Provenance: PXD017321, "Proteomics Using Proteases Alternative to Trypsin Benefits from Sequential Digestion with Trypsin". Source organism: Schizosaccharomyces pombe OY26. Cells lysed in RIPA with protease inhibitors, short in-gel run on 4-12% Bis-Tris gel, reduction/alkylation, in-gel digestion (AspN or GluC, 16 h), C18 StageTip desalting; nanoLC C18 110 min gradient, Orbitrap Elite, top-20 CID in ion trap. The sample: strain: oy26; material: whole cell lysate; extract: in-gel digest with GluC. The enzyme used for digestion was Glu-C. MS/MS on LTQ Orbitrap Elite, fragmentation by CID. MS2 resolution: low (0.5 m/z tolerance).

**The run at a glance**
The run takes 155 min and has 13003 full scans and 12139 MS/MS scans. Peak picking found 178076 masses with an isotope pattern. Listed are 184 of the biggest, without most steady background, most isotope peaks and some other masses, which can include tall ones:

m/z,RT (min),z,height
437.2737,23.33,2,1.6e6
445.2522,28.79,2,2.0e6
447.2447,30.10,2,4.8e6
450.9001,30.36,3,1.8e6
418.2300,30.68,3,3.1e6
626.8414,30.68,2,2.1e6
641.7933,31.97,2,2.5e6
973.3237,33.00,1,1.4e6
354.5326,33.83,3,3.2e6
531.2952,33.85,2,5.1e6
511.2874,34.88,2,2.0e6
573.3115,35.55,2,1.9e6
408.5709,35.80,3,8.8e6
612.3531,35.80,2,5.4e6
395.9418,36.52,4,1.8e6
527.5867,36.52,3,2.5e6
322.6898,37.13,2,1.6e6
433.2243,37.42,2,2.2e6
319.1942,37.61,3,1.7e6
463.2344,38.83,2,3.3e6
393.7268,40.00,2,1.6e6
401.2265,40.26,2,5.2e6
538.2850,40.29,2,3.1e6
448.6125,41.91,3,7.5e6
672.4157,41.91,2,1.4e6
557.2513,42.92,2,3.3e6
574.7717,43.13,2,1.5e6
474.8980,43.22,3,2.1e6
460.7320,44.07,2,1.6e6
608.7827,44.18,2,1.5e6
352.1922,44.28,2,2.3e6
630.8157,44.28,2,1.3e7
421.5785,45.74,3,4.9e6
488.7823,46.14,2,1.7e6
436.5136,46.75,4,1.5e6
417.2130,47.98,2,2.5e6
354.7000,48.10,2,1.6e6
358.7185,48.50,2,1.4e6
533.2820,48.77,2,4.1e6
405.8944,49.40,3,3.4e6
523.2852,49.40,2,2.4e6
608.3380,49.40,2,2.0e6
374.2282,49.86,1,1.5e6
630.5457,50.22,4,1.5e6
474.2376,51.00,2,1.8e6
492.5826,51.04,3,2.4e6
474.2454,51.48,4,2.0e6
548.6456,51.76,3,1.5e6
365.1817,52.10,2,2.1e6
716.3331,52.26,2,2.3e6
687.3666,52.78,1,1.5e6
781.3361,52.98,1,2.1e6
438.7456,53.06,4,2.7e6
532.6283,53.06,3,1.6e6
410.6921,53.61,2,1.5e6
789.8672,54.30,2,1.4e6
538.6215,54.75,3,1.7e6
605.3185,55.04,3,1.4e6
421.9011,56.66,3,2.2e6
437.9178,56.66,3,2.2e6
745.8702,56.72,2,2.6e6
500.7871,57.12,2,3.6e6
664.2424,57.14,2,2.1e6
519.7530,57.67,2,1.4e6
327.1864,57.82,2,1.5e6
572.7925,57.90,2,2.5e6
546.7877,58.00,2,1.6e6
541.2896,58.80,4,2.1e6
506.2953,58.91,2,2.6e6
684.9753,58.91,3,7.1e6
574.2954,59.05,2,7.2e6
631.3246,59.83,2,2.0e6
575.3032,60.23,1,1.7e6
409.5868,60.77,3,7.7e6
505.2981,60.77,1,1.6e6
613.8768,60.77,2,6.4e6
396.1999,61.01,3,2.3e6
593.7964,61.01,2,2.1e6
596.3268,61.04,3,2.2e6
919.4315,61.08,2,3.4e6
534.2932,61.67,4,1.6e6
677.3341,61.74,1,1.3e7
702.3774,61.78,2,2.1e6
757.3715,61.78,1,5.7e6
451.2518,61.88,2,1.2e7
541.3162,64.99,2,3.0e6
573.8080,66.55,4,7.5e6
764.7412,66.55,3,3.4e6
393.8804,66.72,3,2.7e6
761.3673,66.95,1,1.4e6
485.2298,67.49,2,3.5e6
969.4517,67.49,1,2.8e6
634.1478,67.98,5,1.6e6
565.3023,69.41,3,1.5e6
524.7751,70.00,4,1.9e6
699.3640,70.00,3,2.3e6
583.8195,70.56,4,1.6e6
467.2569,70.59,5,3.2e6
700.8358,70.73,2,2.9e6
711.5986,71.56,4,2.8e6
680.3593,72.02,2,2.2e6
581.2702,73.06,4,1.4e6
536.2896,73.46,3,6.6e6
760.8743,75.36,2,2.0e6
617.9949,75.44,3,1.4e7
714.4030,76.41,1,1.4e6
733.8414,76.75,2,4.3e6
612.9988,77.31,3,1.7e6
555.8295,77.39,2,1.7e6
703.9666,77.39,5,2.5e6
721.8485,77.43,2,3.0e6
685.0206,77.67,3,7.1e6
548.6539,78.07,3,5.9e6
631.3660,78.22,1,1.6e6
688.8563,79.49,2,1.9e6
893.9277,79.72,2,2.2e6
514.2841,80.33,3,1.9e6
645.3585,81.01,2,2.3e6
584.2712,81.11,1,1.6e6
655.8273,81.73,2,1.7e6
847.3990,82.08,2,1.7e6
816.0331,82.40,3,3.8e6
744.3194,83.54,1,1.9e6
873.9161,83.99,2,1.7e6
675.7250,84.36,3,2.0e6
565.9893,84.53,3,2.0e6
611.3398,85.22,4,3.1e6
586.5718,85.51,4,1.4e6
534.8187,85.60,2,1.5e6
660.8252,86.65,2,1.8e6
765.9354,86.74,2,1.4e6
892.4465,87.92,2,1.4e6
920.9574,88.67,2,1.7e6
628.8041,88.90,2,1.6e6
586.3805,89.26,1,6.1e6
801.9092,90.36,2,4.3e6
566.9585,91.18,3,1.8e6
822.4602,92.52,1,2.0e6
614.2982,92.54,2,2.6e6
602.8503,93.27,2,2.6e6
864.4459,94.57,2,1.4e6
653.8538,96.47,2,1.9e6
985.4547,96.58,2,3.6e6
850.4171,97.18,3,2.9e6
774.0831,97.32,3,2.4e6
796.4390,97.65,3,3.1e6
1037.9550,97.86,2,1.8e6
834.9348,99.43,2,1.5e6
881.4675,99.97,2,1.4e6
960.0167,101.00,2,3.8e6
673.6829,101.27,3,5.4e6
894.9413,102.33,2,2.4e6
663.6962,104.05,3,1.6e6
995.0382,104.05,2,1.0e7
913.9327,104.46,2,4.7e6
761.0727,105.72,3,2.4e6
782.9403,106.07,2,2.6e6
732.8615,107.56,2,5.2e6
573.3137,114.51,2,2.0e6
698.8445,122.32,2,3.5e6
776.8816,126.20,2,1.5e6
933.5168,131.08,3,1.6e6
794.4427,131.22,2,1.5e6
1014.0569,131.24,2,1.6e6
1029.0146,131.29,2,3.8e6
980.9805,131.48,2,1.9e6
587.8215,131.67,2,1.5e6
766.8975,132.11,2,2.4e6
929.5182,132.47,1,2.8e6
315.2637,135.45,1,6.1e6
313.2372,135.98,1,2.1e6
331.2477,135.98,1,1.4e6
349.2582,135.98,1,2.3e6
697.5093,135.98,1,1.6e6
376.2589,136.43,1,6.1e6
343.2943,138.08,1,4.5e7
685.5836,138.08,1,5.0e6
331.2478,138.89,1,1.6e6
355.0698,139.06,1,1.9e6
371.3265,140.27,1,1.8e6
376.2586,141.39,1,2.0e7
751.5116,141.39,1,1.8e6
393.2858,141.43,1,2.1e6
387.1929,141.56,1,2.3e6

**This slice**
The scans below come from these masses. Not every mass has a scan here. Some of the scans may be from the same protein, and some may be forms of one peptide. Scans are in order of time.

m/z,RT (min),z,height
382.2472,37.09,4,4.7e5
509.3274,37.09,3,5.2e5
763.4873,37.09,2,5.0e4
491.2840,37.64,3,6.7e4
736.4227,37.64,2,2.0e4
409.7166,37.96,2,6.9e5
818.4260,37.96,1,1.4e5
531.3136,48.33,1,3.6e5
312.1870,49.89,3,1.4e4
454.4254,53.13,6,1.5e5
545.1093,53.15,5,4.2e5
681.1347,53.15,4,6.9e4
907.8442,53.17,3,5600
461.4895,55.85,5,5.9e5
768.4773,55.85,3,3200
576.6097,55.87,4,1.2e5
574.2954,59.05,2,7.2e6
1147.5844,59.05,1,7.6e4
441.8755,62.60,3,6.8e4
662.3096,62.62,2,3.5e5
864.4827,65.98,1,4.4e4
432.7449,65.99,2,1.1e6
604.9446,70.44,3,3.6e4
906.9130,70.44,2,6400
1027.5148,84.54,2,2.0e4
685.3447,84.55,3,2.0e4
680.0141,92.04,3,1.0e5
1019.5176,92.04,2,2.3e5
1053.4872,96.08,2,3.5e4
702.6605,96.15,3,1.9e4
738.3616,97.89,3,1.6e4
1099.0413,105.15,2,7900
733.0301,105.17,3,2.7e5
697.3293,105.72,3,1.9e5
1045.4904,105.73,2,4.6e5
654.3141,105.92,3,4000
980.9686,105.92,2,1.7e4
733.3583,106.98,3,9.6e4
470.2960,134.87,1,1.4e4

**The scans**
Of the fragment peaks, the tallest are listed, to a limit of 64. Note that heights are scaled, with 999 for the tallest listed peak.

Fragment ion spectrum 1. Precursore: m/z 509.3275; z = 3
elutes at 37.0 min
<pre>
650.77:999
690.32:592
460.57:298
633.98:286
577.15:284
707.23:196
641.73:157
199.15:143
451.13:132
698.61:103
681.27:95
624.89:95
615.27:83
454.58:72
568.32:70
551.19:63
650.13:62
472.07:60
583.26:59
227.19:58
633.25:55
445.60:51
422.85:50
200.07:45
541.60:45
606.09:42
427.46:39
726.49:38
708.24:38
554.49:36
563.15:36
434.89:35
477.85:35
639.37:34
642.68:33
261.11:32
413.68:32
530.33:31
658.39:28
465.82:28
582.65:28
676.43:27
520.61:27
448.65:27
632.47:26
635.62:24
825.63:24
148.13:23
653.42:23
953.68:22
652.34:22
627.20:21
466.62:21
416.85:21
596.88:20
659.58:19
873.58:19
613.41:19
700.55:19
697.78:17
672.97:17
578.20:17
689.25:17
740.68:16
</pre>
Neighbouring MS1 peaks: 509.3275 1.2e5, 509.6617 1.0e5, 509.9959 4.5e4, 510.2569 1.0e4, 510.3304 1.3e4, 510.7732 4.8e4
What each peak is: 148.13: y1 | 199.15: a2 | 227.19: b2 | 261.11: y2 | 434.89: b8(2+) | 460.57: b13(3+) | 530.33: y5 | 554.49: b5 | 615.27: y11(2+) | 624.89: b12-17(2+) or b12-18(2+) | 641.73: y12-18(2+) or y12-17(2+) | 650.77: y12(2+) | 653.42: b6 | 658.39: y6 | 690.32: b13(2+) | 707.23: y13(2+) | 873.58: y8
Peptide: LLAKKVSKKPATLE
Chance of being right: 0.99
Protein: Probable pyruvate decarboxylase Pdc101 (pdc101, Q92345)

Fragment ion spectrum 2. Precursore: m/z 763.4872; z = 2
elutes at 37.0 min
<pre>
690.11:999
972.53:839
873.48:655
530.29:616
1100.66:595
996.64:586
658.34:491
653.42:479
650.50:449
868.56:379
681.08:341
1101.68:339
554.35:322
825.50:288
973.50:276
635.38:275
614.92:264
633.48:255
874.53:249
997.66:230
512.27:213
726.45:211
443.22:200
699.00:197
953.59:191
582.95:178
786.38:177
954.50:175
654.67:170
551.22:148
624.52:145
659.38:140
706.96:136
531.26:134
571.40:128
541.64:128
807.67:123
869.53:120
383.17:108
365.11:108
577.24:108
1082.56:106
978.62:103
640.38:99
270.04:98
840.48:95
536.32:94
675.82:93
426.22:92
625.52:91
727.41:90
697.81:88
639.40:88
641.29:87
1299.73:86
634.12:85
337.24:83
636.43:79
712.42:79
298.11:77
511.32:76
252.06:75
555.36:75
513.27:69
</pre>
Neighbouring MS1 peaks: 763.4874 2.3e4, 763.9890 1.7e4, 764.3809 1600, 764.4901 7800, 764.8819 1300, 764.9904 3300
The same neutral mass as scan 1, in a different charge state and at about the same time. The peaks in common include that scan's b6, b13(2+), y5, y6, y8, y11(2+), y12(2+) and y13(2+).
What each peak is: 298.11: b3 | 426.22: b4 | 512.27: y5-18 | 513.27: y5-18 isotope | 530.29: y5 | 531.26: y5 isotope | 536.32: b5-18 | 554.35: b5 | 555.36: b5 isotope | 582.95: b11(2+) | 614.92: y11(2+) | 633.48: b12(2+) | 635.38: b6-18 | 640.38: y6-18 | 650.50: y12(2+) | 653.42: b6 | 658.34: y6 | 659.38: y6 isotope | 690.11: b13(2+) | 706.96: y13(2+) | 712.42: a7 | 786.38: y7 | 868.56: b8 | 869.53: b8 isotope | 873.48: y8 | 874.53: y8 isotope | 972.53: y9 | 973.50: y9 isotope | 978.62: b9-18 | 996.64: b9 | 997.66: b9 isotope | 1100.66: y10 | 1101.68: y10 isotope | 1299.73: y12
Peptide: LLAKKVSKKPATLE
Chance of being right: 0.99
Protein: Probable pyruvate decarboxylase Pdc101 (pdc101, Q92345)

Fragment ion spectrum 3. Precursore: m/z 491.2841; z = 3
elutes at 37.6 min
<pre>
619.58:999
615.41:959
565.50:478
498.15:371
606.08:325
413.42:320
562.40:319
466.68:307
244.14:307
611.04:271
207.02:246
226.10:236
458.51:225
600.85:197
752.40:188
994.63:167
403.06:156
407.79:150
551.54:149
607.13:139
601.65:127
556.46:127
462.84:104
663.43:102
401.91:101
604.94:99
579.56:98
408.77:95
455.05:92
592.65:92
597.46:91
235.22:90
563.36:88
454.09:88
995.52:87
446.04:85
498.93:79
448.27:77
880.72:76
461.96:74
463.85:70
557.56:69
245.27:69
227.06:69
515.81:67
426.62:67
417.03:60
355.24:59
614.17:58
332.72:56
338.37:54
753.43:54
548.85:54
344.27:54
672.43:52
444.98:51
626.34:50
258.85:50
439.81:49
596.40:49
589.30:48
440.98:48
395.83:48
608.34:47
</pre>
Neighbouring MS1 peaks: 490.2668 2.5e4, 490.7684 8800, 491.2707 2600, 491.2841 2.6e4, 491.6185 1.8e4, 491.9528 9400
What each peak is: 207.02: a2 | 226.10: y2-18 | 235.22: b2 | 244.14: y2 | 413.42: y11(3+) | 462.84: y8(2+) | 498.15: y9(2+) | 515.81: b9(2+) | 556.46: b10-18(2+) | 562.40: y10(2+) | 565.50: b10(2+) | 606.08: b11-18(2+) | 619.58: y11(2+) | 663.43: b12(2+)
Peptide: AYNKARPQTVVPK
Chance of being right: 0.99
Protein: Probable pyruvate decarboxylase Pdc101 (pdc101, Q92345)

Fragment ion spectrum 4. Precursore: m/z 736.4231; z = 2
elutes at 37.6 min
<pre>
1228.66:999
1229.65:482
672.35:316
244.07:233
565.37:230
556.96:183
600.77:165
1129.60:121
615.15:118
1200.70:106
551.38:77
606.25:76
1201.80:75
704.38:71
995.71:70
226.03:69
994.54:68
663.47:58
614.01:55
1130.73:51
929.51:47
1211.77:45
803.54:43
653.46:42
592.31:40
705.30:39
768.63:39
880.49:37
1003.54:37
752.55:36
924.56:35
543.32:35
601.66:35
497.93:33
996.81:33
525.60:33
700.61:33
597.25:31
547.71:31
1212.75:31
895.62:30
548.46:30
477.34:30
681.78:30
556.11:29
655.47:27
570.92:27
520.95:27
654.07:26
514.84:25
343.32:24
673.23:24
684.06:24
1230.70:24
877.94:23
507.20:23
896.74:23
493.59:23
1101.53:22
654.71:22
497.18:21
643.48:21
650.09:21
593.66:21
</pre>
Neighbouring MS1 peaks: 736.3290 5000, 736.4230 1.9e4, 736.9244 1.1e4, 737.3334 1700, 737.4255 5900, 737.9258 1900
What each peak is: 244.07: y2 | 343.32: y3 | 477.34: b4 | 543.32: y5 | 565.37: b10(2+) | 615.15: b11(2+) | 653.46: y6-18 | 704.38: b6 | 705.30: b6 isotope | 924.56: y8 | 929.51: b8 | 995.71: y9 | 996.81: y9 isotope | 1129.60: b10 | 1130.73: b10 isotope | 1200.70: a11 | 1228.66: b11 | 1229.65: b11 isotope
Peptide: AYNKARPQTVVPK
Chance of being right: 0.99
Protein: Probable pyruvate decarboxylase Pdc101 (pdc101, Q92345)

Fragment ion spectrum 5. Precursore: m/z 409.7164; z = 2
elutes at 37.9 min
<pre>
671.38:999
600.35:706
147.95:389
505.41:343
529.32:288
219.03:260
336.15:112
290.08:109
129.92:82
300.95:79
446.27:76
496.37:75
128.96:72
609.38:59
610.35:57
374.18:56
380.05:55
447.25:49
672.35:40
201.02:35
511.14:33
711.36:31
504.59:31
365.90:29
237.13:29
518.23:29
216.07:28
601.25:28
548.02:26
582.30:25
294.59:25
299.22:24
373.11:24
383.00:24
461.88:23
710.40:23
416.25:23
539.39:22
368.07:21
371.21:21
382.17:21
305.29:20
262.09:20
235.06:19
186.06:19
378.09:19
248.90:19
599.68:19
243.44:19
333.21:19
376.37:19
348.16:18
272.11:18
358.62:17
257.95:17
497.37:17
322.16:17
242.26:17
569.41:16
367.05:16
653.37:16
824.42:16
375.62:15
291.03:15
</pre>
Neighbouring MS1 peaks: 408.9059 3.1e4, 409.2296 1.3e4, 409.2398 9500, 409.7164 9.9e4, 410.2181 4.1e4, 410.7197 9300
What each peak is: 129.92: y1-18 | 147.95: y1 | 201.02: y2-18 | 219.03: y2 | 290.08: y3 | 336.15: b7(2+) | 416.25: b4 | 511.14: b5-18 | 518.23: y5 | 529.32: b5 | 582.30: b6-18 | 600.35: b6 | 671.38: b7
Peptide: KATDIAAE
Chance of being right: 0.99
Protein: Probable pyruvate decarboxylase Pdc101 (pdc101, Q92345)

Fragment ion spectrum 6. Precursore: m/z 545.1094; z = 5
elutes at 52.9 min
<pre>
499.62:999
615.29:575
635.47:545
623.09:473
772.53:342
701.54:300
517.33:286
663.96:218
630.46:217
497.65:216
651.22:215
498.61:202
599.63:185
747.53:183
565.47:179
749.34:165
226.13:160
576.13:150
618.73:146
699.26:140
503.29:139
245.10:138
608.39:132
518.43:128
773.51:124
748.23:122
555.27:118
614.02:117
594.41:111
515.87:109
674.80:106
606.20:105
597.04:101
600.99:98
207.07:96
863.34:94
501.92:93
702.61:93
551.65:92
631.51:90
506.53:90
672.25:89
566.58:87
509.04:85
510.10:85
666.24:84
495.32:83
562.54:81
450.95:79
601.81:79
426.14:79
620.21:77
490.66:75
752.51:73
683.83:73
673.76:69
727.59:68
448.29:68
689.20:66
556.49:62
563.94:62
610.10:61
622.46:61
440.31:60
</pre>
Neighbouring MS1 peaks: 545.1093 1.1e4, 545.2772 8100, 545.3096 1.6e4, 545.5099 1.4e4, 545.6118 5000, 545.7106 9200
What each peak is: 450.95: y8(2+) | 499.62: y9(2+) | 515.87: b9(2+) | 517.33: y4 | 518.43: y4 isotope | 563.94: y10(2+) | 565.47: b10(2+) | 599.63: y11(2+) | 615.29: b11(2+) | 630.46: y5 | 631.51: y5 isotope | 673.76: y19(3+) | 699.26: y13(2+) | 701.54: y6 | 702.61: y6 isotope | 727.59: b13(2+) | 747.53: y14(2+) | 772.53: y7 | 773.51: y7 isotope | 863.34: b16(2+)
Peptide: AYNKARPQTVVPKAAEPKAALNRVE
Chance of being right: 0.99
Protein: Probable pyruvate decarboxylase Pdc101 (pdc101, Q92345)

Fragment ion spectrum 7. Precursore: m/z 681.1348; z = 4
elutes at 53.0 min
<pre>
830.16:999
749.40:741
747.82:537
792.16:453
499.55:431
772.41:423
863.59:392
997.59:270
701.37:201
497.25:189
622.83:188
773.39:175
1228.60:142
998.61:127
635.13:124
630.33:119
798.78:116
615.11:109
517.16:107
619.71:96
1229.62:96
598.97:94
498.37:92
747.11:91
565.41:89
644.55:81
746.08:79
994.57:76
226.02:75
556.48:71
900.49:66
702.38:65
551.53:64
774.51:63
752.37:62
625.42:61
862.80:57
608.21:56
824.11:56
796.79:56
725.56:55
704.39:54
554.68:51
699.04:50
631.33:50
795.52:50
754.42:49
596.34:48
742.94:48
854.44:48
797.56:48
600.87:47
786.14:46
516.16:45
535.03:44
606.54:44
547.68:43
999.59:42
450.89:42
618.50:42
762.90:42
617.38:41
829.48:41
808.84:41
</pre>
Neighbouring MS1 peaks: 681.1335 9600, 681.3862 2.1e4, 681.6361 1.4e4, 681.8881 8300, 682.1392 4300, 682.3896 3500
Same neutral mass as scan 6, at another charge and at about the same time. The peaks in common include that scan's y4, y5, y6, y7, y8(2+), y9(2+), y13(2+) and y14(2+).
What each peak is: 450.89: y8(2+) | 499.55: y9(2+) | 517.16: y4 | 565.41: b10(2+) | 615.11: b11(2+) | 630.33: y5 | 631.33: y5 isotope | 635.13: y12(2+) or y18-18(3+) | 699.04: y13(2+) | 701.37: y6 | 702.38: y6 isotope | 704.39: b6 | 747.82: y14(2+) | 749.40: y21(3+) | 762.90: b14(2+) | 772.41: y7 | 773.39: y7 isotope | 792.16: y22(3+) | 798.78: b15(2+) | 830.16: y23(3+) | 900.49: y8 | 997.59: y9 | 998.61: y9 isotope | 1228.60: b11 | 1229.62: b11 isotope
Peptide: AYNKARPQTVVPKAAEPKAALNRVE
Chance of being right: 0.99
Protein: Probable pyruvate decarboxylase Pdc101 (pdc101, Q92345)

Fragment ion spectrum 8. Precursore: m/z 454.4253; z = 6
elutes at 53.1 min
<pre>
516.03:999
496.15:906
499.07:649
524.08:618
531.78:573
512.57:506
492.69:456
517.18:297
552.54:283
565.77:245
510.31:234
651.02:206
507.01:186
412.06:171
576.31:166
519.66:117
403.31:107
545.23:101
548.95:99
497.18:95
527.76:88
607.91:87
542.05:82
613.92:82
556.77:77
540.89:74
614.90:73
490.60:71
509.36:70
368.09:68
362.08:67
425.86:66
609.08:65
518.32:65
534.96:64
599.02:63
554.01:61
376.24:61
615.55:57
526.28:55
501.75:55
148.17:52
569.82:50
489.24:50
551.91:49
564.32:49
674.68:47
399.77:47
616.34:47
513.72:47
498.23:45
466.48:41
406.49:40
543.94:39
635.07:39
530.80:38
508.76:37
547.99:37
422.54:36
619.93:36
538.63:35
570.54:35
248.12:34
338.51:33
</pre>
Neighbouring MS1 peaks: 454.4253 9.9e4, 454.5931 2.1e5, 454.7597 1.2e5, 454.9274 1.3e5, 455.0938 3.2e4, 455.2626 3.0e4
What each peak is: 148.17: y1 | 403.31: y3 | 516.03: b9(2+) | 531.78: y15(3+) | 565.77: b10(2+) | 651.02: b18(3+)
Peptide: AYNKARPQTVVPKAAEPKAALNRVE
Chance of being right: 0.99
Protein: Probable pyruvate decarboxylase Pdc101 (pdc101, Q92345)

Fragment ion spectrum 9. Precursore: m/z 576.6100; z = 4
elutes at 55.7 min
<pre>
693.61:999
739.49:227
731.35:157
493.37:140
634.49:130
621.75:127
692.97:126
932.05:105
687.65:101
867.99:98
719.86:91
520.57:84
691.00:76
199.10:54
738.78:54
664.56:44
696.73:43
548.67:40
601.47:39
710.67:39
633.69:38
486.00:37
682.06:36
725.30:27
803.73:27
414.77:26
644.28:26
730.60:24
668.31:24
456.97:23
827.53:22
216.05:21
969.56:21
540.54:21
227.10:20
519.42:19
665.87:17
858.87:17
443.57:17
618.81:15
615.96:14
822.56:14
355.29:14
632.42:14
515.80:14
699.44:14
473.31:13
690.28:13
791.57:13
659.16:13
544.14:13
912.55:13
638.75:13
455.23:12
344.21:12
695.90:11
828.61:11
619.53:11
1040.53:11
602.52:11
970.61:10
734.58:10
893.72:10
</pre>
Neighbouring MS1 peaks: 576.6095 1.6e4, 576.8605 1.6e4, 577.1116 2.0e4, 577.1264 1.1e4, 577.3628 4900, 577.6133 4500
What each peak is: 199.10: a2 | 456.97: y9(2+) | 493.37: y15(3+) | 520.57: y11(2+) | 621.75: y18(3+) | 696.73: b13(2+) | 719.86: b21(3+) | 827.53: b7 | 828.61: b7 isotope | 867.99: y17(2+) | 932.05: y18(2+) | 969.56: y10 | 970.61: y10 isotope
Peptide: LISKKEKPILLAGPKLRAAGAE
Chance of being right: 0.99
Protein: Probable pyruvate decarboxylase Pdc101 (pdc101, Q92345)

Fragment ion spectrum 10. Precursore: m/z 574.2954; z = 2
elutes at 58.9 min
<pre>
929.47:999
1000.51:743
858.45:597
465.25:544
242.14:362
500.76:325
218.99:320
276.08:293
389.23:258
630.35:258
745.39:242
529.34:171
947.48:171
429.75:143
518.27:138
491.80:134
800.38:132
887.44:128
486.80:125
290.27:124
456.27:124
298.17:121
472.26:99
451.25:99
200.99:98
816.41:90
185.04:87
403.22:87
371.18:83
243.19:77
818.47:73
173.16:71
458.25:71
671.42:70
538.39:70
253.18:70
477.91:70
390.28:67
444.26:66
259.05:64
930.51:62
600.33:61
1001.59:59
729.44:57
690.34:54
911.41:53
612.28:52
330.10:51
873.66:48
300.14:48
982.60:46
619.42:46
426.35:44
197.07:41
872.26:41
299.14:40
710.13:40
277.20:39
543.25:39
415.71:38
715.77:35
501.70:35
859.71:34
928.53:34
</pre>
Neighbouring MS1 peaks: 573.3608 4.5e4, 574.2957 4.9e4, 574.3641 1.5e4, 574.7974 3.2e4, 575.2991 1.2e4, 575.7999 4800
Compared with scan 5, the neutral mass is about 329.16 Da heavier. The peaks in common include scan 5's y2, y3 and y5. Shifted by that mass, divided by the ion's charge: that scan's b4 to 745.39 (b7 here), b5 to 858.45 (b8 here), b6 to 929.47 (b9 here), b7 to 1000.51 (b10 here), b7(2+) to 500.76 (b10(2+) here).
What each peak is: 173.16: a2 | 200.99: b2 | 218.99: y2 | 290.27: y3 | 330.10: b3 | 403.22: y4 | 429.75: b8(2+) | 458.25: b4 | 465.25: b9(2+) or y9-18(2+) | 500.76: b10(2+) | 518.27: y5 | 529.34: b5 | 612.28: b6-18 | 619.42: y6 | 630.35: b6 | 690.34: y7 | 745.39: b7 | 800.38: y8-18 | 818.47: y8 | 858.45: b8 | 911.41: b9-18 | 929.47: b9 | 947.48: y9 | 982.60: b10-18 | 1000.51: b10 | 1001.59: b10 isotope
Peptide: SLEKATDIAAE
Chance of being right: 0.99
Protein: Probable pyruvate decarboxylase Pdc101 (pdc101, Q92345)

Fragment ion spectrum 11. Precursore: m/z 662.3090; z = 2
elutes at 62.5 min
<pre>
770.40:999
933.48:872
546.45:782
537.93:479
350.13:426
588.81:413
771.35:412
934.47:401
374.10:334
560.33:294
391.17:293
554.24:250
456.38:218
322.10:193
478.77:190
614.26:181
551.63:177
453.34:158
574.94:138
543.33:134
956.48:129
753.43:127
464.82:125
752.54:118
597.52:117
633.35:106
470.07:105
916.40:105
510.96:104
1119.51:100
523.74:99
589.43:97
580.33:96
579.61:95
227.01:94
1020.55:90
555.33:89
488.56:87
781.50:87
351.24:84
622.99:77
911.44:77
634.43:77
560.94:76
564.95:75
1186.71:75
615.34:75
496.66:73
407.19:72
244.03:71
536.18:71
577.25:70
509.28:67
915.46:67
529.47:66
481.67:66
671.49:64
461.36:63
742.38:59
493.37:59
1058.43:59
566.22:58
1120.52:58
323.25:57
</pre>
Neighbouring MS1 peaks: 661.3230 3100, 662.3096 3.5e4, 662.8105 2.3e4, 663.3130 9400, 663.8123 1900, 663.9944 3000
What each peak is: 374.10: y3-17 | 391.17: y3 | 536.18: y4-18 | 543.33: b4 | 554.24: y4 | 555.33: y4 isotope | 560.33: b9(2+) | 588.81: b10(2+) | 614.26: b5 | 615.34: b5 isotope | 671.49: b6 | 742.38: a7 | 753.43: b7-17 | 770.40: b7 | 771.35: b7 isotope | 781.50: y7 | 915.46: b8-18 | 916.40: b8-17 | 933.48: b8 | 934.47: b8 isotope | 1058.43: y9 | 1119.51: b9 | 1120.52: b9 isotope
Peptide: HKNYAGVYWGE
Chance of being right: 0.99
Protein: Probable pyruvate decarboxylase Pdc101 (pdc101, Q92345)

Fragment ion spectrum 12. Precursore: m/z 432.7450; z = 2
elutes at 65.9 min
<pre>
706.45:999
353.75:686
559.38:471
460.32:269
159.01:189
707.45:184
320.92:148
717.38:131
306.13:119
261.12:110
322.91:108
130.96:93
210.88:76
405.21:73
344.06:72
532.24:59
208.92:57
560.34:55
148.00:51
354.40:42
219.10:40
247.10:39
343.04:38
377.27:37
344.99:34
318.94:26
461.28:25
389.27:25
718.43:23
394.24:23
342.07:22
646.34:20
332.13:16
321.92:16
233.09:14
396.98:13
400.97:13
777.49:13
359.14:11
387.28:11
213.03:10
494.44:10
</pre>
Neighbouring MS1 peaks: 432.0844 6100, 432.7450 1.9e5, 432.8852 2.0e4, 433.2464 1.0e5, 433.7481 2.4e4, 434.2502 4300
What each peak is: 130.96: a2 or y1-17 | 148.00: y1 | 159.01: b2 | 219.10: y2 | 306.13: b3 | 332.13: y3 | 353.75: y6(2+) | 377.27: a4 | 389.27: y7(2+) | 405.21: b4 | 460.32: y4 | 461.28: y4 isotope | 559.38: y5 | 560.34: y5 isotope | 646.34: b6 | 706.45: y6 | 707.45: y6 isotope | 717.38: b7 | 718.43: b7 isotope
Peptide: SAFVKLAE
Chance of being right: 0.99
Protein: Probable pyruvate decarboxylase Pdc101 (pdc101, Q92345)

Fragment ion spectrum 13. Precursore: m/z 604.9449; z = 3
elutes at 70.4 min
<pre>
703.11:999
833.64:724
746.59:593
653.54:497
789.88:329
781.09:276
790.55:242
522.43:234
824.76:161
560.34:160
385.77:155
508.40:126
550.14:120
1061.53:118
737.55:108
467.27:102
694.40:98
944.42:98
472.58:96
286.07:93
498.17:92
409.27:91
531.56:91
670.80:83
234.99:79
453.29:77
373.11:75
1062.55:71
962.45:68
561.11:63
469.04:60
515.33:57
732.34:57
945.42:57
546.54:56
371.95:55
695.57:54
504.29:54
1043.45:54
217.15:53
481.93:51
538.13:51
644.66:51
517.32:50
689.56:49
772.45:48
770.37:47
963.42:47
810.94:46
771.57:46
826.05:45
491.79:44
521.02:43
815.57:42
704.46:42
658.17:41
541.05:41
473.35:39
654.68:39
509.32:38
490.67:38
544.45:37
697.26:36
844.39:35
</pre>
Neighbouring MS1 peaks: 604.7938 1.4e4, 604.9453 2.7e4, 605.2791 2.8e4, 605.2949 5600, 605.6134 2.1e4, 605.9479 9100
Against scan 11, the neutral mass is about 489.21 Da heavier. The peaks in common include that scan's b7 and b9(2+). Shifted by that mass, divided by the ion's charge: that scan's b10(2+) to 833.64 (b15(2+) here), y4 to 1043.45 (y9 here).
What each peak is: 217.15: y2-18 | 385.77: b7(2+) | 409.27: y4 | 467.27: b8(2+) | 498.17: b13(3+) | 508.40: y5 | 509.32: y5 isotope | 560.34: b9(2+) | 653.54: b11(2+) | 694.40: y7 | 695.57: y7 isotope | 703.11: b12(2+) | 737.55: b13-18(2+) | 746.59: b13(2+) | 770.37: b7 | 781.09: b14-18(2+) | 789.88: b14(2+) | 824.76: b15-18(2+) | 833.64: b15(2+) | 1043.45: y9
Peptide: HKNYAGVYWGEVSSSE
Chance of being right: 0.99
Protein: Probable pyruvate decarboxylase Pdc101 (pdc101, Q92345)

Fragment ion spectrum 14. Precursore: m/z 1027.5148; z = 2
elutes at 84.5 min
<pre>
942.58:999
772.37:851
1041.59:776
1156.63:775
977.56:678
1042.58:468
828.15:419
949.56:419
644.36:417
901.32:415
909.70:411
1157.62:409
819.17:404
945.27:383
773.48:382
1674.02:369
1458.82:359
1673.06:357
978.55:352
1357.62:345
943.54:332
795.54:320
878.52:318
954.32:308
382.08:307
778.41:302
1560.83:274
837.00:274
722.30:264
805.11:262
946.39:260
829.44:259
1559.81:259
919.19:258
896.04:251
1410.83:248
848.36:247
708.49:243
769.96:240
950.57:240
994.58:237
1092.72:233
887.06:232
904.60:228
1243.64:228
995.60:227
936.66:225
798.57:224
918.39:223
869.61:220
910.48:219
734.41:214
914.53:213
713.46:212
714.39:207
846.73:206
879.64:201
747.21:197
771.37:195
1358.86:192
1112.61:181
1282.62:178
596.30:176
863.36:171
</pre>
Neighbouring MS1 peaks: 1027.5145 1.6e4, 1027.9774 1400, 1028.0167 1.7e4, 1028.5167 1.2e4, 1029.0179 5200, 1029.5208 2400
What each peak is: 382.08: y3 | 596.30: y5 | 644.36: b5 | 772.37: b6 | 773.48: b6 isotope | 829.44: b7 | 837.00: b15(2+) | 904.60: y16(2+) | 914.53: a8 | 942.58: b8 | 943.54: b8 isotope | 1041.59: b9 | 1042.58: b9 isotope | 1112.61: y10 | 1156.63: b10 | 1157.62: b10 isotope | 1243.64: b11 | 1282.62: y12 | 1357.62: b12 | 1410.83: y13 | 1458.82: b13 | 1559.81: b14 | 1560.83: b14 isotope | 1673.06: b15 | 1674.02: b15 isotope
Peptide: VM[Oxidation]RQIQGLVDSNTTLYAE
Chance of being right: 0.99
Protein: Probable pyruvate decarboxylase Pdc101 (pdc101, Q92345)

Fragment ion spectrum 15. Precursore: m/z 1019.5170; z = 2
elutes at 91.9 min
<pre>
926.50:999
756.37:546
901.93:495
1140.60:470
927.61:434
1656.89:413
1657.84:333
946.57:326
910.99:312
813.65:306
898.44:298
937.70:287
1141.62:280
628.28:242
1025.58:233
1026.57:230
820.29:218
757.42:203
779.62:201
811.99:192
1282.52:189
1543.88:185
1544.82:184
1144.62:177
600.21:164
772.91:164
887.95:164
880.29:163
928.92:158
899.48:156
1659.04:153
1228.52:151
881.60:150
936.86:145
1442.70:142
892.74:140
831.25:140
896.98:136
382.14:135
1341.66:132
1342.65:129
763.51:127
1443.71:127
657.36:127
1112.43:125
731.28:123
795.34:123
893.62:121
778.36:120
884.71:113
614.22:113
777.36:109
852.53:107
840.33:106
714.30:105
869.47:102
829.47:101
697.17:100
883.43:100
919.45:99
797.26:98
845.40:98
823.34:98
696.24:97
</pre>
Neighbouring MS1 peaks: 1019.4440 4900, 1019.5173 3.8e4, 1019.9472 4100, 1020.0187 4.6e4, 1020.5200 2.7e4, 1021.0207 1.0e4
Relative to scan 14, this peptide measures about 16.00 Da lighter. The peaks in common include scan 14's y3, y10 and y12. Shifted by that mass: scan 14's b5 to 628.28, b6 to 756.37, b8 to 926.50, b9 to 1025.58, b10 to 1140.60.
What each peak is: 382.14: y3 | 628.28: b5 | 756.37: b6 | 757.42: b6 isotope | 795.34: b7-18 | 898.44: y8 | 899.48: y8 isotope | 926.50: b8 | 927.61: b8 isotope | 1025.58: b9 | 1112.43: y10 | 1140.60: b10 | 1141.62: b10 isotope | 1282.52: y12 | 1341.66: b12 | 1342.65: b12 isotope | 1442.70: b13 | 1443.71: b13 isotope | 1543.88: b14 | 1544.82: b14 isotope | 1656.89: b15 | 1657.84: b15 isotope
Peptide: VMRQIQGLVDSNTTLYAE
Chance of being right: 0.99
Protein: Probable pyruvate decarboxylase Pdc101 (pdc101, Q92345)

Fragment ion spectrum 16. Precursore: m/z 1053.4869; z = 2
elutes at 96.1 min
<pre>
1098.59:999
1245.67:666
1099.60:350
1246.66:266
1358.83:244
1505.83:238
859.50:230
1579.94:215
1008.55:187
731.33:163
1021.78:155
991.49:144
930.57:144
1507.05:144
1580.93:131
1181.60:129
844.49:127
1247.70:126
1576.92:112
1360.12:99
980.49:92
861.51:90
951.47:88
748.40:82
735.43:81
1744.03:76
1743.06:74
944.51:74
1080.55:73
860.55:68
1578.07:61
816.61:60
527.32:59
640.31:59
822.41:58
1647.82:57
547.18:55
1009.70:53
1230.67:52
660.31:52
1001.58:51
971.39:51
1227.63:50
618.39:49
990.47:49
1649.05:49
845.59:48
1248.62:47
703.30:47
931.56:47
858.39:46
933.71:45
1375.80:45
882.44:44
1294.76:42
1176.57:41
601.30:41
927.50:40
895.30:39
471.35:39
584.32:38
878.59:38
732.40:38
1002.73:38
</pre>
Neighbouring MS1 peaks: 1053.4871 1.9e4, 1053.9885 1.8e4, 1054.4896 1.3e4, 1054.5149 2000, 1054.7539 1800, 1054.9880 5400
What each peak is: 527.32: y4 | 584.32: b6-17 | 601.30: b6 | 731.33: y6 or b7-17 | 748.40: b7 | 844.49: b8-17 | 845.59: b8-17 isotope | 859.50: y7 | 860.55: y7 isotope | 861.51: b8 | 930.57: y8 | 931.56: y8 isotope | 990.47: b9-18 | 991.49: b9-17 | 1001.58: y9 | 1002.73: y9 isotope | 1008.55: b9 | 1009.70: b9 isotope | 1080.55: y10-18 | 1098.59: y10 | 1099.60: y10 isotope | 1176.57: b11 | 1227.63: y11-18 | 1230.67: b12-17 | 1245.67: y11 | 1246.66: y11 isotope | 1358.83: y12 | 1375.80: b13 | 1505.83: y13 | 1576.92: y14 | 1578.07: y14 isotope | 1579.94: b15 | 1580.93: b15 isotope | 1647.82: y15 | 1743.06: b16 | 1744.03: b16 isotope
Peptide: ALNC[Carbamidomethyl]AAFIM[Oxidation]PAAKGFYSEE
Chance of being right: 0.99
Protein: Probable pyruvate decarboxylase Pdc101 (pdc101, Q92345)

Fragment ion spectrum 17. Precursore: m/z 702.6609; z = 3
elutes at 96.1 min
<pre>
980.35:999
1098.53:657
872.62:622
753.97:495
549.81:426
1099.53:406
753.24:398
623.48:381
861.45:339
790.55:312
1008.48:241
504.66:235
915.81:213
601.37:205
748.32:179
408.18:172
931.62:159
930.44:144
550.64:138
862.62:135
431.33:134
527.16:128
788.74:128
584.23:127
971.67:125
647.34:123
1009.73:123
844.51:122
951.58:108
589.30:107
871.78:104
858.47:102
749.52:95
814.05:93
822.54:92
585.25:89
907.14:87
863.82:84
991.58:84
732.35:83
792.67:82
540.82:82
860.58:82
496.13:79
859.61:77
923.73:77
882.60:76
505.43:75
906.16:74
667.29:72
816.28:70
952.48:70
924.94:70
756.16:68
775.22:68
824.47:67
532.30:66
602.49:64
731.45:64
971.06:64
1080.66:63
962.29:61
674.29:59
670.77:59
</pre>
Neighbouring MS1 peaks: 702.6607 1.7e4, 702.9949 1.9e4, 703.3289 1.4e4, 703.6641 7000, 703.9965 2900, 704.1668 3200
Same neutral mass as scan 16, at another charge and at about the same time. The peaks in common include that scan's b6, b7, b8, b9, y4, y8 and y10.
What each peak is: 504.66: b9(2+) | 527.16: y4 | 549.81: y10(2+) | 584.23: b6-17 | 601.37: b6 | 602.49: b6 isotope | 623.48: y11(2+) | 674.29: y5 | 748.32: b7 | 749.52: b7 isotope | 753.24: y13(2+) | 788.74: y14(2+) | 790.55: b15(2+) | 824.47: y15(2+) | 861.45: b8 | 862.62: b8 isotope | 930.44: y8 | 971.06: b18-18(2+) | 980.35: b18(2+) | 1008.48: b9 | 1098.53: y10 | 1099.53: y10 isotope
Peptide: ALNC[Carbamidomethyl]AAFIM[Oxidation]PAAKGFYSEE
Chance of being right: 0.99
Protein: Probable pyruvate decarboxylase Pdc101 (pdc101, Q92345)

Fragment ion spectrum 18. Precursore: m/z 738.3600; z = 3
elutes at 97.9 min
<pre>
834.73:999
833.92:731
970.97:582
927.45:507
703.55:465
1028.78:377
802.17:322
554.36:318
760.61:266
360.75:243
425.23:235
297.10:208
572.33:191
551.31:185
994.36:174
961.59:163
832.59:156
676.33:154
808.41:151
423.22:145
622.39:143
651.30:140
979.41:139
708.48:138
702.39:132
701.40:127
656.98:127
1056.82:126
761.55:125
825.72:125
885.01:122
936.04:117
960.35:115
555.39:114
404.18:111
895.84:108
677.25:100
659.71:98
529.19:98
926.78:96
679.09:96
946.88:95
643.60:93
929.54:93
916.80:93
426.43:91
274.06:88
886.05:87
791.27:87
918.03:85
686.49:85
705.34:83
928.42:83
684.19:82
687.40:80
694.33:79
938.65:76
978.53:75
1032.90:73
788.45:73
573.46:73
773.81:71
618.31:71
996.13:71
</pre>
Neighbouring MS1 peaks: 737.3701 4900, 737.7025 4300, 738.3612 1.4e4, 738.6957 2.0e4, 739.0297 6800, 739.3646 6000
What each peak is: 274.06: b3 | 423.22: y3 | 551.31: y5 | 554.36: y10(2+) | 622.39: y6 | 676.33: b6-18 | 694.33: b6 | 701.40: y7-18 | 702.39: y7-17 | 703.55: y13(2+) | 760.61: y14(2+) | 808.41: b7 | 832.59: y8 | 833.92: y15(2+) | 927.45: y16(2+) | 970.97: y17(2+) | 978.53: b9 | 1056.82: y19(2+)
Peptide: TGDSWFNGLQM[Oxidation]KLPAGAKFE
Chance of being right: 0.99
Protein: Probable pyruvate decarboxylase Pdc101 (pdc101, Q92345)

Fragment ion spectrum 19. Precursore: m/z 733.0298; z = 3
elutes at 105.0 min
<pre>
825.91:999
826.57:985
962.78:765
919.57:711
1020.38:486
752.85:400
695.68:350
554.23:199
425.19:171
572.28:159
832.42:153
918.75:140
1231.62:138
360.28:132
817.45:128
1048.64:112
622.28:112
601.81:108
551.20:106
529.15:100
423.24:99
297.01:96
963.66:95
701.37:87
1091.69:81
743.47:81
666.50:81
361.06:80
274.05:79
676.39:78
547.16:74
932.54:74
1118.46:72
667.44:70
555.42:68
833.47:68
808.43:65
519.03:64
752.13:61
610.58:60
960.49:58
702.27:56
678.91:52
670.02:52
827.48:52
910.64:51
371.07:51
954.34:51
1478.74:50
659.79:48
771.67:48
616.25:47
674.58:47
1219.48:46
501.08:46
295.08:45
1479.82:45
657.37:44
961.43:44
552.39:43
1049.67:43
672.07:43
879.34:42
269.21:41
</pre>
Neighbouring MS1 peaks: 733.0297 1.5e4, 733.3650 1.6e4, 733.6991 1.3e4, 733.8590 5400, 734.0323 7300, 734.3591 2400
Relative to scan 18, the neutral mass is about 15.99 Da lighter. Recurring here: that scan's b3, b7, y3, y5, y6 and y8. Shifted by that mass, divided by the ion's charge: scan 18's y13(2+) to 695.68, y14(2+) to 752.85, y15(2+) to 825.91, y17(2+) to 962.78, y19(2+) to 1048.64.
What each peak is: 274.05: b3 | 295.08: y2 | 360.28: y7(2+) | 423.24: y3 | 529.15: b5-18 | 547.16: b5 | 551.20: y5 | 552.39: y5 isotope | 554.23: b10(2+) | 601.81: y11-17(2+) or y11-18(2+) | 622.28: y6 | 695.68: y13(2+) | 701.37: y7-18 | 743.47: y14-18(2+) | 752.85: y14(2+) | 808.43: b7 | 825.91: y15(2+) | 832.42: y8 | 833.47: y8 isotope | 918.75: y16(2+) | 960.49: y9 | 962.78: y17(2+) | 1020.38: y18(2+) | 1048.64: y19(2+) | 1091.69: y10 | 1478.74: b13 | 1479.82: b13 isotope
Peptide: TGDSWFNGLQMKLPAGAKFE
Chance of being right: 0.99
Protein: Probable pyruvate decarboxylase Pdc101 (pdc101, Q92345)

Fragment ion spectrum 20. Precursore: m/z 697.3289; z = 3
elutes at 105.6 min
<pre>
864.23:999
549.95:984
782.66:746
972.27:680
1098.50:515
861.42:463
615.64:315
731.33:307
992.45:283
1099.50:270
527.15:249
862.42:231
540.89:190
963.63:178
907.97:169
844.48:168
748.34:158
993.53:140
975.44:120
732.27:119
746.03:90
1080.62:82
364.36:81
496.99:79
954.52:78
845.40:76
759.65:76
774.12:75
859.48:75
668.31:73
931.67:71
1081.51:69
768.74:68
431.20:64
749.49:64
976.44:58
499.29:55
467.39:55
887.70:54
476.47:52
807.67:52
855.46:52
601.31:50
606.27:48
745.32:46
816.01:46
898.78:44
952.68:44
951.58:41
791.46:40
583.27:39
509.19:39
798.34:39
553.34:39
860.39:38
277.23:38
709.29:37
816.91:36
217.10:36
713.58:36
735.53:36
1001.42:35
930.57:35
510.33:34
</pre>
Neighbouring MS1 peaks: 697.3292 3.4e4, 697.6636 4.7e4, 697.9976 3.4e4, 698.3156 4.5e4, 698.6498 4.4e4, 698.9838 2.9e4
Against scan 16, this peptide measures about 15.99 Da lighter. Recurring here: scan 16's b6, b7, b8, y4, y7, y9 and y10. Shifted by that mass: that scan's b9 to 992.45.
What each peak is: 277.23: y2 | 509.19: y4-18 | 527.15: y4 | 540.89: y10-18(2+) | 549.95: y10(2+) | 583.27: b6-18 | 601.31: b6 | 615.64: y11(2+) | 731.33: y6 | 732.27: y6 isotope | 745.32: y13(2+) | 748.34: b7 | 749.49: b7 isotope | 782.66: b15(2+) | 844.48: b8-17 | 845.40: b8-17 isotope | 859.48: y7 | 860.39: y7 isotope | 861.42: b8 | 862.42: b8 isotope | 864.23: b16(2+) | 972.27: b18(2+) | 975.44: b9-17 | 976.44: b9-17 isotope | 992.45: b9 | 993.53: b9 isotope | 1001.42: y9 | 1098.50: y10 | 1099.50: y10 isotope
Peptide: ALNC[Carbamidomethyl]AAFIMPAAKGFYSEE
Chance of being right: 0.99
Protein: Probable pyruvate decarboxylase Pdc101 (pdc101, Q92345)

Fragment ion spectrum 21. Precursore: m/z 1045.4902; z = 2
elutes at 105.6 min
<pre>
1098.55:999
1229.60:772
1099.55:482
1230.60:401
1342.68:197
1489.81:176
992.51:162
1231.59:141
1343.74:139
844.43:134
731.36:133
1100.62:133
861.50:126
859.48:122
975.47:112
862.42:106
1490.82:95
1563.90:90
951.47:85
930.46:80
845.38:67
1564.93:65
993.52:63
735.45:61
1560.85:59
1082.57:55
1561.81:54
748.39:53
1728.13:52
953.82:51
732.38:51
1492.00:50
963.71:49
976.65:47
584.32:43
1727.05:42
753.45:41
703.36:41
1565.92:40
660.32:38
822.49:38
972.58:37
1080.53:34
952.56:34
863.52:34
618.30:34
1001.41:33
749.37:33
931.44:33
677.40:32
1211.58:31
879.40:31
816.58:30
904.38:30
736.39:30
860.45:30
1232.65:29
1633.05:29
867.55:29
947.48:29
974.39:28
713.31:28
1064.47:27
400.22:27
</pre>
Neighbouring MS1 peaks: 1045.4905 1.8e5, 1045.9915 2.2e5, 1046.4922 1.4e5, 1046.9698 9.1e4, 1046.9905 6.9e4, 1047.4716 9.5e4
The same neutral mass as scan 20, in a different charge state and at about the same time. Shared peaks include that scan's b7, b8, b9, y7, y9 and y10.
What each peak is: 584.32: b6-17 | 713.31: y6-18 | 731.36: y6 or b7-17 | 748.39: b7 | 749.37: b7 isotope | 816.58: y15(2+) | 844.43: b8-17 | 845.38: b8-17 isotope | 859.48: y7 | 860.45: y7 isotope | 861.50: b8 | 930.46: y8 | 931.44: y8 isotope | 975.47: b9-17 | 976.65: b9-17 isotope | 992.51: b9 | 993.52: b9 isotope | 1001.41: y9 | 1080.53: y10-18 | 1098.55: y10 | 1099.55: y10 isotope | 1211.58: y11-18 | 1229.60: y11 | 1230.60: y11 isotope | 1342.68: y12 | 1343.74: y12 isotope | 1489.81: y13 | 1490.82: y13 isotope | 1560.85: y14 | 1561.81: y14 isotope | 1563.90: b15 | 1564.93: b15 isotope
Peptide: ALNC[Carbamidomethyl]AAFIMPAAKGFYSEE
Chance of being right: 0.99
Protein: Probable pyruvate decarboxylase Pdc101 (pdc101, Q92345)

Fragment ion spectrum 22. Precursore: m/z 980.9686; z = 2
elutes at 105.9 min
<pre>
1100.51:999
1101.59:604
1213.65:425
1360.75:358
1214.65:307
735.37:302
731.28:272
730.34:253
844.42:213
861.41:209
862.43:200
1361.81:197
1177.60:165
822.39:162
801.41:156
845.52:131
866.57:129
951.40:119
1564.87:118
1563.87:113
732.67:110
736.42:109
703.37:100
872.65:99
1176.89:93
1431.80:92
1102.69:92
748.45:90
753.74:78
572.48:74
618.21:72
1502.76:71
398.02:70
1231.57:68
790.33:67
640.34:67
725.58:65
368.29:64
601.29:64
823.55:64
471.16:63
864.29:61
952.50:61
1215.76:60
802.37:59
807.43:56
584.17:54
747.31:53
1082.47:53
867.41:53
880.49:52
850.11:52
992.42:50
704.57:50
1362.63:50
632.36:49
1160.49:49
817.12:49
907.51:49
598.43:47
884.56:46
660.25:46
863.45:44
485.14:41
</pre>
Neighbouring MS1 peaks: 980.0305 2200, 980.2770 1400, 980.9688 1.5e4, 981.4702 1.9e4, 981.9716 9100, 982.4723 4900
Compared with scan 20, the neutral mass is about 129.04 Da lighter. The peaks in common include that scan's b6, b7, b8 and b9. Moved by the same mass, divided by the ion's charge: that scan's b18(2+) to 907.51 (b17(2+) here).
What each peak is: 601.29: b6 | 730.34: y6 or b7-18 | 731.28: b7-17 | 748.45: b7 | 801.41: y7 | 802.37: y7 isotope | 844.42: b8-17 | 845.52: b8-17 isotope | 861.41: b8 | 907.51: b17(2+) | 951.40: y9-18 | 992.42: b9 | 1082.47: y10-18 | 1100.51: y10 | 1101.59: y10 isotope | 1160.49: b11 | 1213.65: y11 | 1214.65: y11 isotope | 1231.57: b12 | 1360.75: y12 | 1361.81: y12 isotope | 1431.80: y13 | 1502.76: y14 | 1563.87: b15 | 1564.87: b15 isotope
Peptide: ALNC[Carbamidomethyl]AAFIMPAAKGFYSE
Chance of being right: 0.99
Protein: Probable pyruvate decarboxylase Pdc101 (pdc101, Q92345)

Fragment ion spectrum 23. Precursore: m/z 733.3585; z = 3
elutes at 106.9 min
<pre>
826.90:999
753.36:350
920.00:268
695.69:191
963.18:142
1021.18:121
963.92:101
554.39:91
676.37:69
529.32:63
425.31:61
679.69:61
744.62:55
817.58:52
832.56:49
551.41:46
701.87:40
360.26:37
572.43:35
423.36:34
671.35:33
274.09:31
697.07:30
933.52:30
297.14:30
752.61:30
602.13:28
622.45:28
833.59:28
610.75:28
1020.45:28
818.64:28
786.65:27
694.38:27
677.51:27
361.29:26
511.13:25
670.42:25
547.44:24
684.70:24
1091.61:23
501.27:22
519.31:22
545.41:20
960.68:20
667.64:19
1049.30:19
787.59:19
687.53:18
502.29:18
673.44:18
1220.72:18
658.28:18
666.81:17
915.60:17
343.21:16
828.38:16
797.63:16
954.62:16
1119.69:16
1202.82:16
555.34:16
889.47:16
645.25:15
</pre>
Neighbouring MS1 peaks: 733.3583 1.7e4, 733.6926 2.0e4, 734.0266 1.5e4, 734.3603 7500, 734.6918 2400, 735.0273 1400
Compared with scan 19, the neutral mass is about 0.99 Da heavier. The peaks in common include scan 19's y3, y5, y6, y7(2+), y8, y10, y13(2+) and y17(2+).
What each peak is: 274.09: b3 | 360.26: y7(2+) | 423.36: y3 | 529.32: b5-18 | 547.44: b5 | 551.41: y5 | 554.39: b10(2+) | 622.45: y6 | 676.37: b6-18 | 677.51: b6-18 isotope | 694.38: b6 | 695.69: y13(2+) | 753.36: y14(2+) | 826.90: y15(2+) | 832.56: y8 | 833.59: y8 isotope | 963.18: y17(2+) | 1091.61: y10
Peptide: TGDSWFN[Deamidated]GLQMKLPAGAKFE
Chance of being right: 0.80
Next best: TGDSWFNGLQ[Deamidated]MKLPAGAKFE [0.15]
Too few site-determining ions to place the modification firmly.
Protein: Probable pyruvate decarboxylase Pdc101 (pdc101, Q92345)

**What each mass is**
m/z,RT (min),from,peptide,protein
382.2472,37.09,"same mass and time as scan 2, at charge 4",LLAKKVSKKPATLE,pdc101
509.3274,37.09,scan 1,LLAKKVSKKPATLE,pdc101
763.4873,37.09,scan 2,LLAKKVSKKPATLE,pdc101
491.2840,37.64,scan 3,AYNKARPQTVVPK,pdc101
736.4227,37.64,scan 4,AYNKARPQTVVPK,pdc101
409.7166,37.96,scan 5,KATDIAAE,pdc101
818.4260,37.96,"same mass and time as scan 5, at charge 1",KATDIAAE,pdc101
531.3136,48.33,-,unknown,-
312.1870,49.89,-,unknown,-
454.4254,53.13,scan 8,AYNKARPQTVVPKAAEPKAALNRVE,pdc101
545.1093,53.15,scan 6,AYNKARPQTVVPKAAEPKAALNRVE,pdc101
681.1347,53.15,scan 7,AYNKARPQTVVPKAAEPKAALNRVE,pdc101
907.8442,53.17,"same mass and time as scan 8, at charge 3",AYNKARPQTVVPKAAEPKAALNRVE,pdc101
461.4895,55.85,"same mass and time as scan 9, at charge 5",LISKKEKPILLAGPKLRAAGAE,pdc101
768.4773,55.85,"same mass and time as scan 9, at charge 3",LISKKEKPILLAGPKLRAAGAE,pdc101
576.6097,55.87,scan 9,LISKKEKPILLAGPKLRAAGAE,pdc101
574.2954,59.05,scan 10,SLEKATDIAAE,pdc101
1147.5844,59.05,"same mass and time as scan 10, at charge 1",SLEKATDIAAE,pdc101
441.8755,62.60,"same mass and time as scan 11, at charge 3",HKNYAGVYWGE,pdc101
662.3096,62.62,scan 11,HKNYAGVYWGE,pdc101
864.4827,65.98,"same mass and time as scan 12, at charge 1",SAFVKLAE,pdc101
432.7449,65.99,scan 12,SAFVKLAE,pdc101
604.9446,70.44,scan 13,HKNYAGVYWGEVSSSE,pdc101
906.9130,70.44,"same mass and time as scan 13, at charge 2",HKNYAGVYWGEVSSSE,pdc101
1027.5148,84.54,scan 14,VM[Oxidation]RQIQGLVDSNTTLYAE,pdc101
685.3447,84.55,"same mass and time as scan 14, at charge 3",VM[Oxidation]RQIQGLVDSNTTLYAE,pdc101
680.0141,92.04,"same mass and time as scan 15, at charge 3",VMRQIQGLVDSNTTLYAE,pdc101
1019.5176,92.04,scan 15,VMRQIQGLVDSNTTLYAE,pdc101
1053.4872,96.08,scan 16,ALNC[Carbamidomethyl]AAFIM[Oxidation]PAAKGFYSEE,pdc101
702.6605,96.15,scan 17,ALNC[Carbamidomethyl]AAFIM[Oxidation]PAAKGFYSEE,pdc101
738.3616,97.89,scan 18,TGDSWFNGLQM[Oxidation]KLPAGAKFE,pdc101
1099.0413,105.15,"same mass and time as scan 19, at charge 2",TGDSWFNGLQMKLPAGAKFE,pdc101
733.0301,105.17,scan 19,TGDSWFNGLQMKLPAGAKFE,pdc101
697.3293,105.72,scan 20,ALNC[Carbamidomethyl]AAFIMPAAKGFYSEE,pdc101
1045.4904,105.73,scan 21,ALNC[Carbamidomethyl]AAFIMPAAKGFYSEE,pdc101
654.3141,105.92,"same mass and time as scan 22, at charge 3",ALNC[Carbamidomethyl]AAFIMPAAKGFYSE,pdc101
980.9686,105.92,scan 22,ALNC[Carbamidomethyl]AAFIMPAAKGFYSE,pdc101
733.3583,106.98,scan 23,TGDSWFN[Deamidated]GLQMKLPAGAKFE (site uncertain),pdc101
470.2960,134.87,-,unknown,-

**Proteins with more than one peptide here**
- Scans 1, 2, 3, 4, 5, 6, 7, 8, 9, 10, 11, 12, 13, 14, 15, 16, 17, 18, 19, 20, 21, 22 and 23: 13 peptides of Probable pyruvate decarboxylase Pdc101 (pdc101, Q92345). These scans cover residues 200-275 and 337-413 of its 569 residues.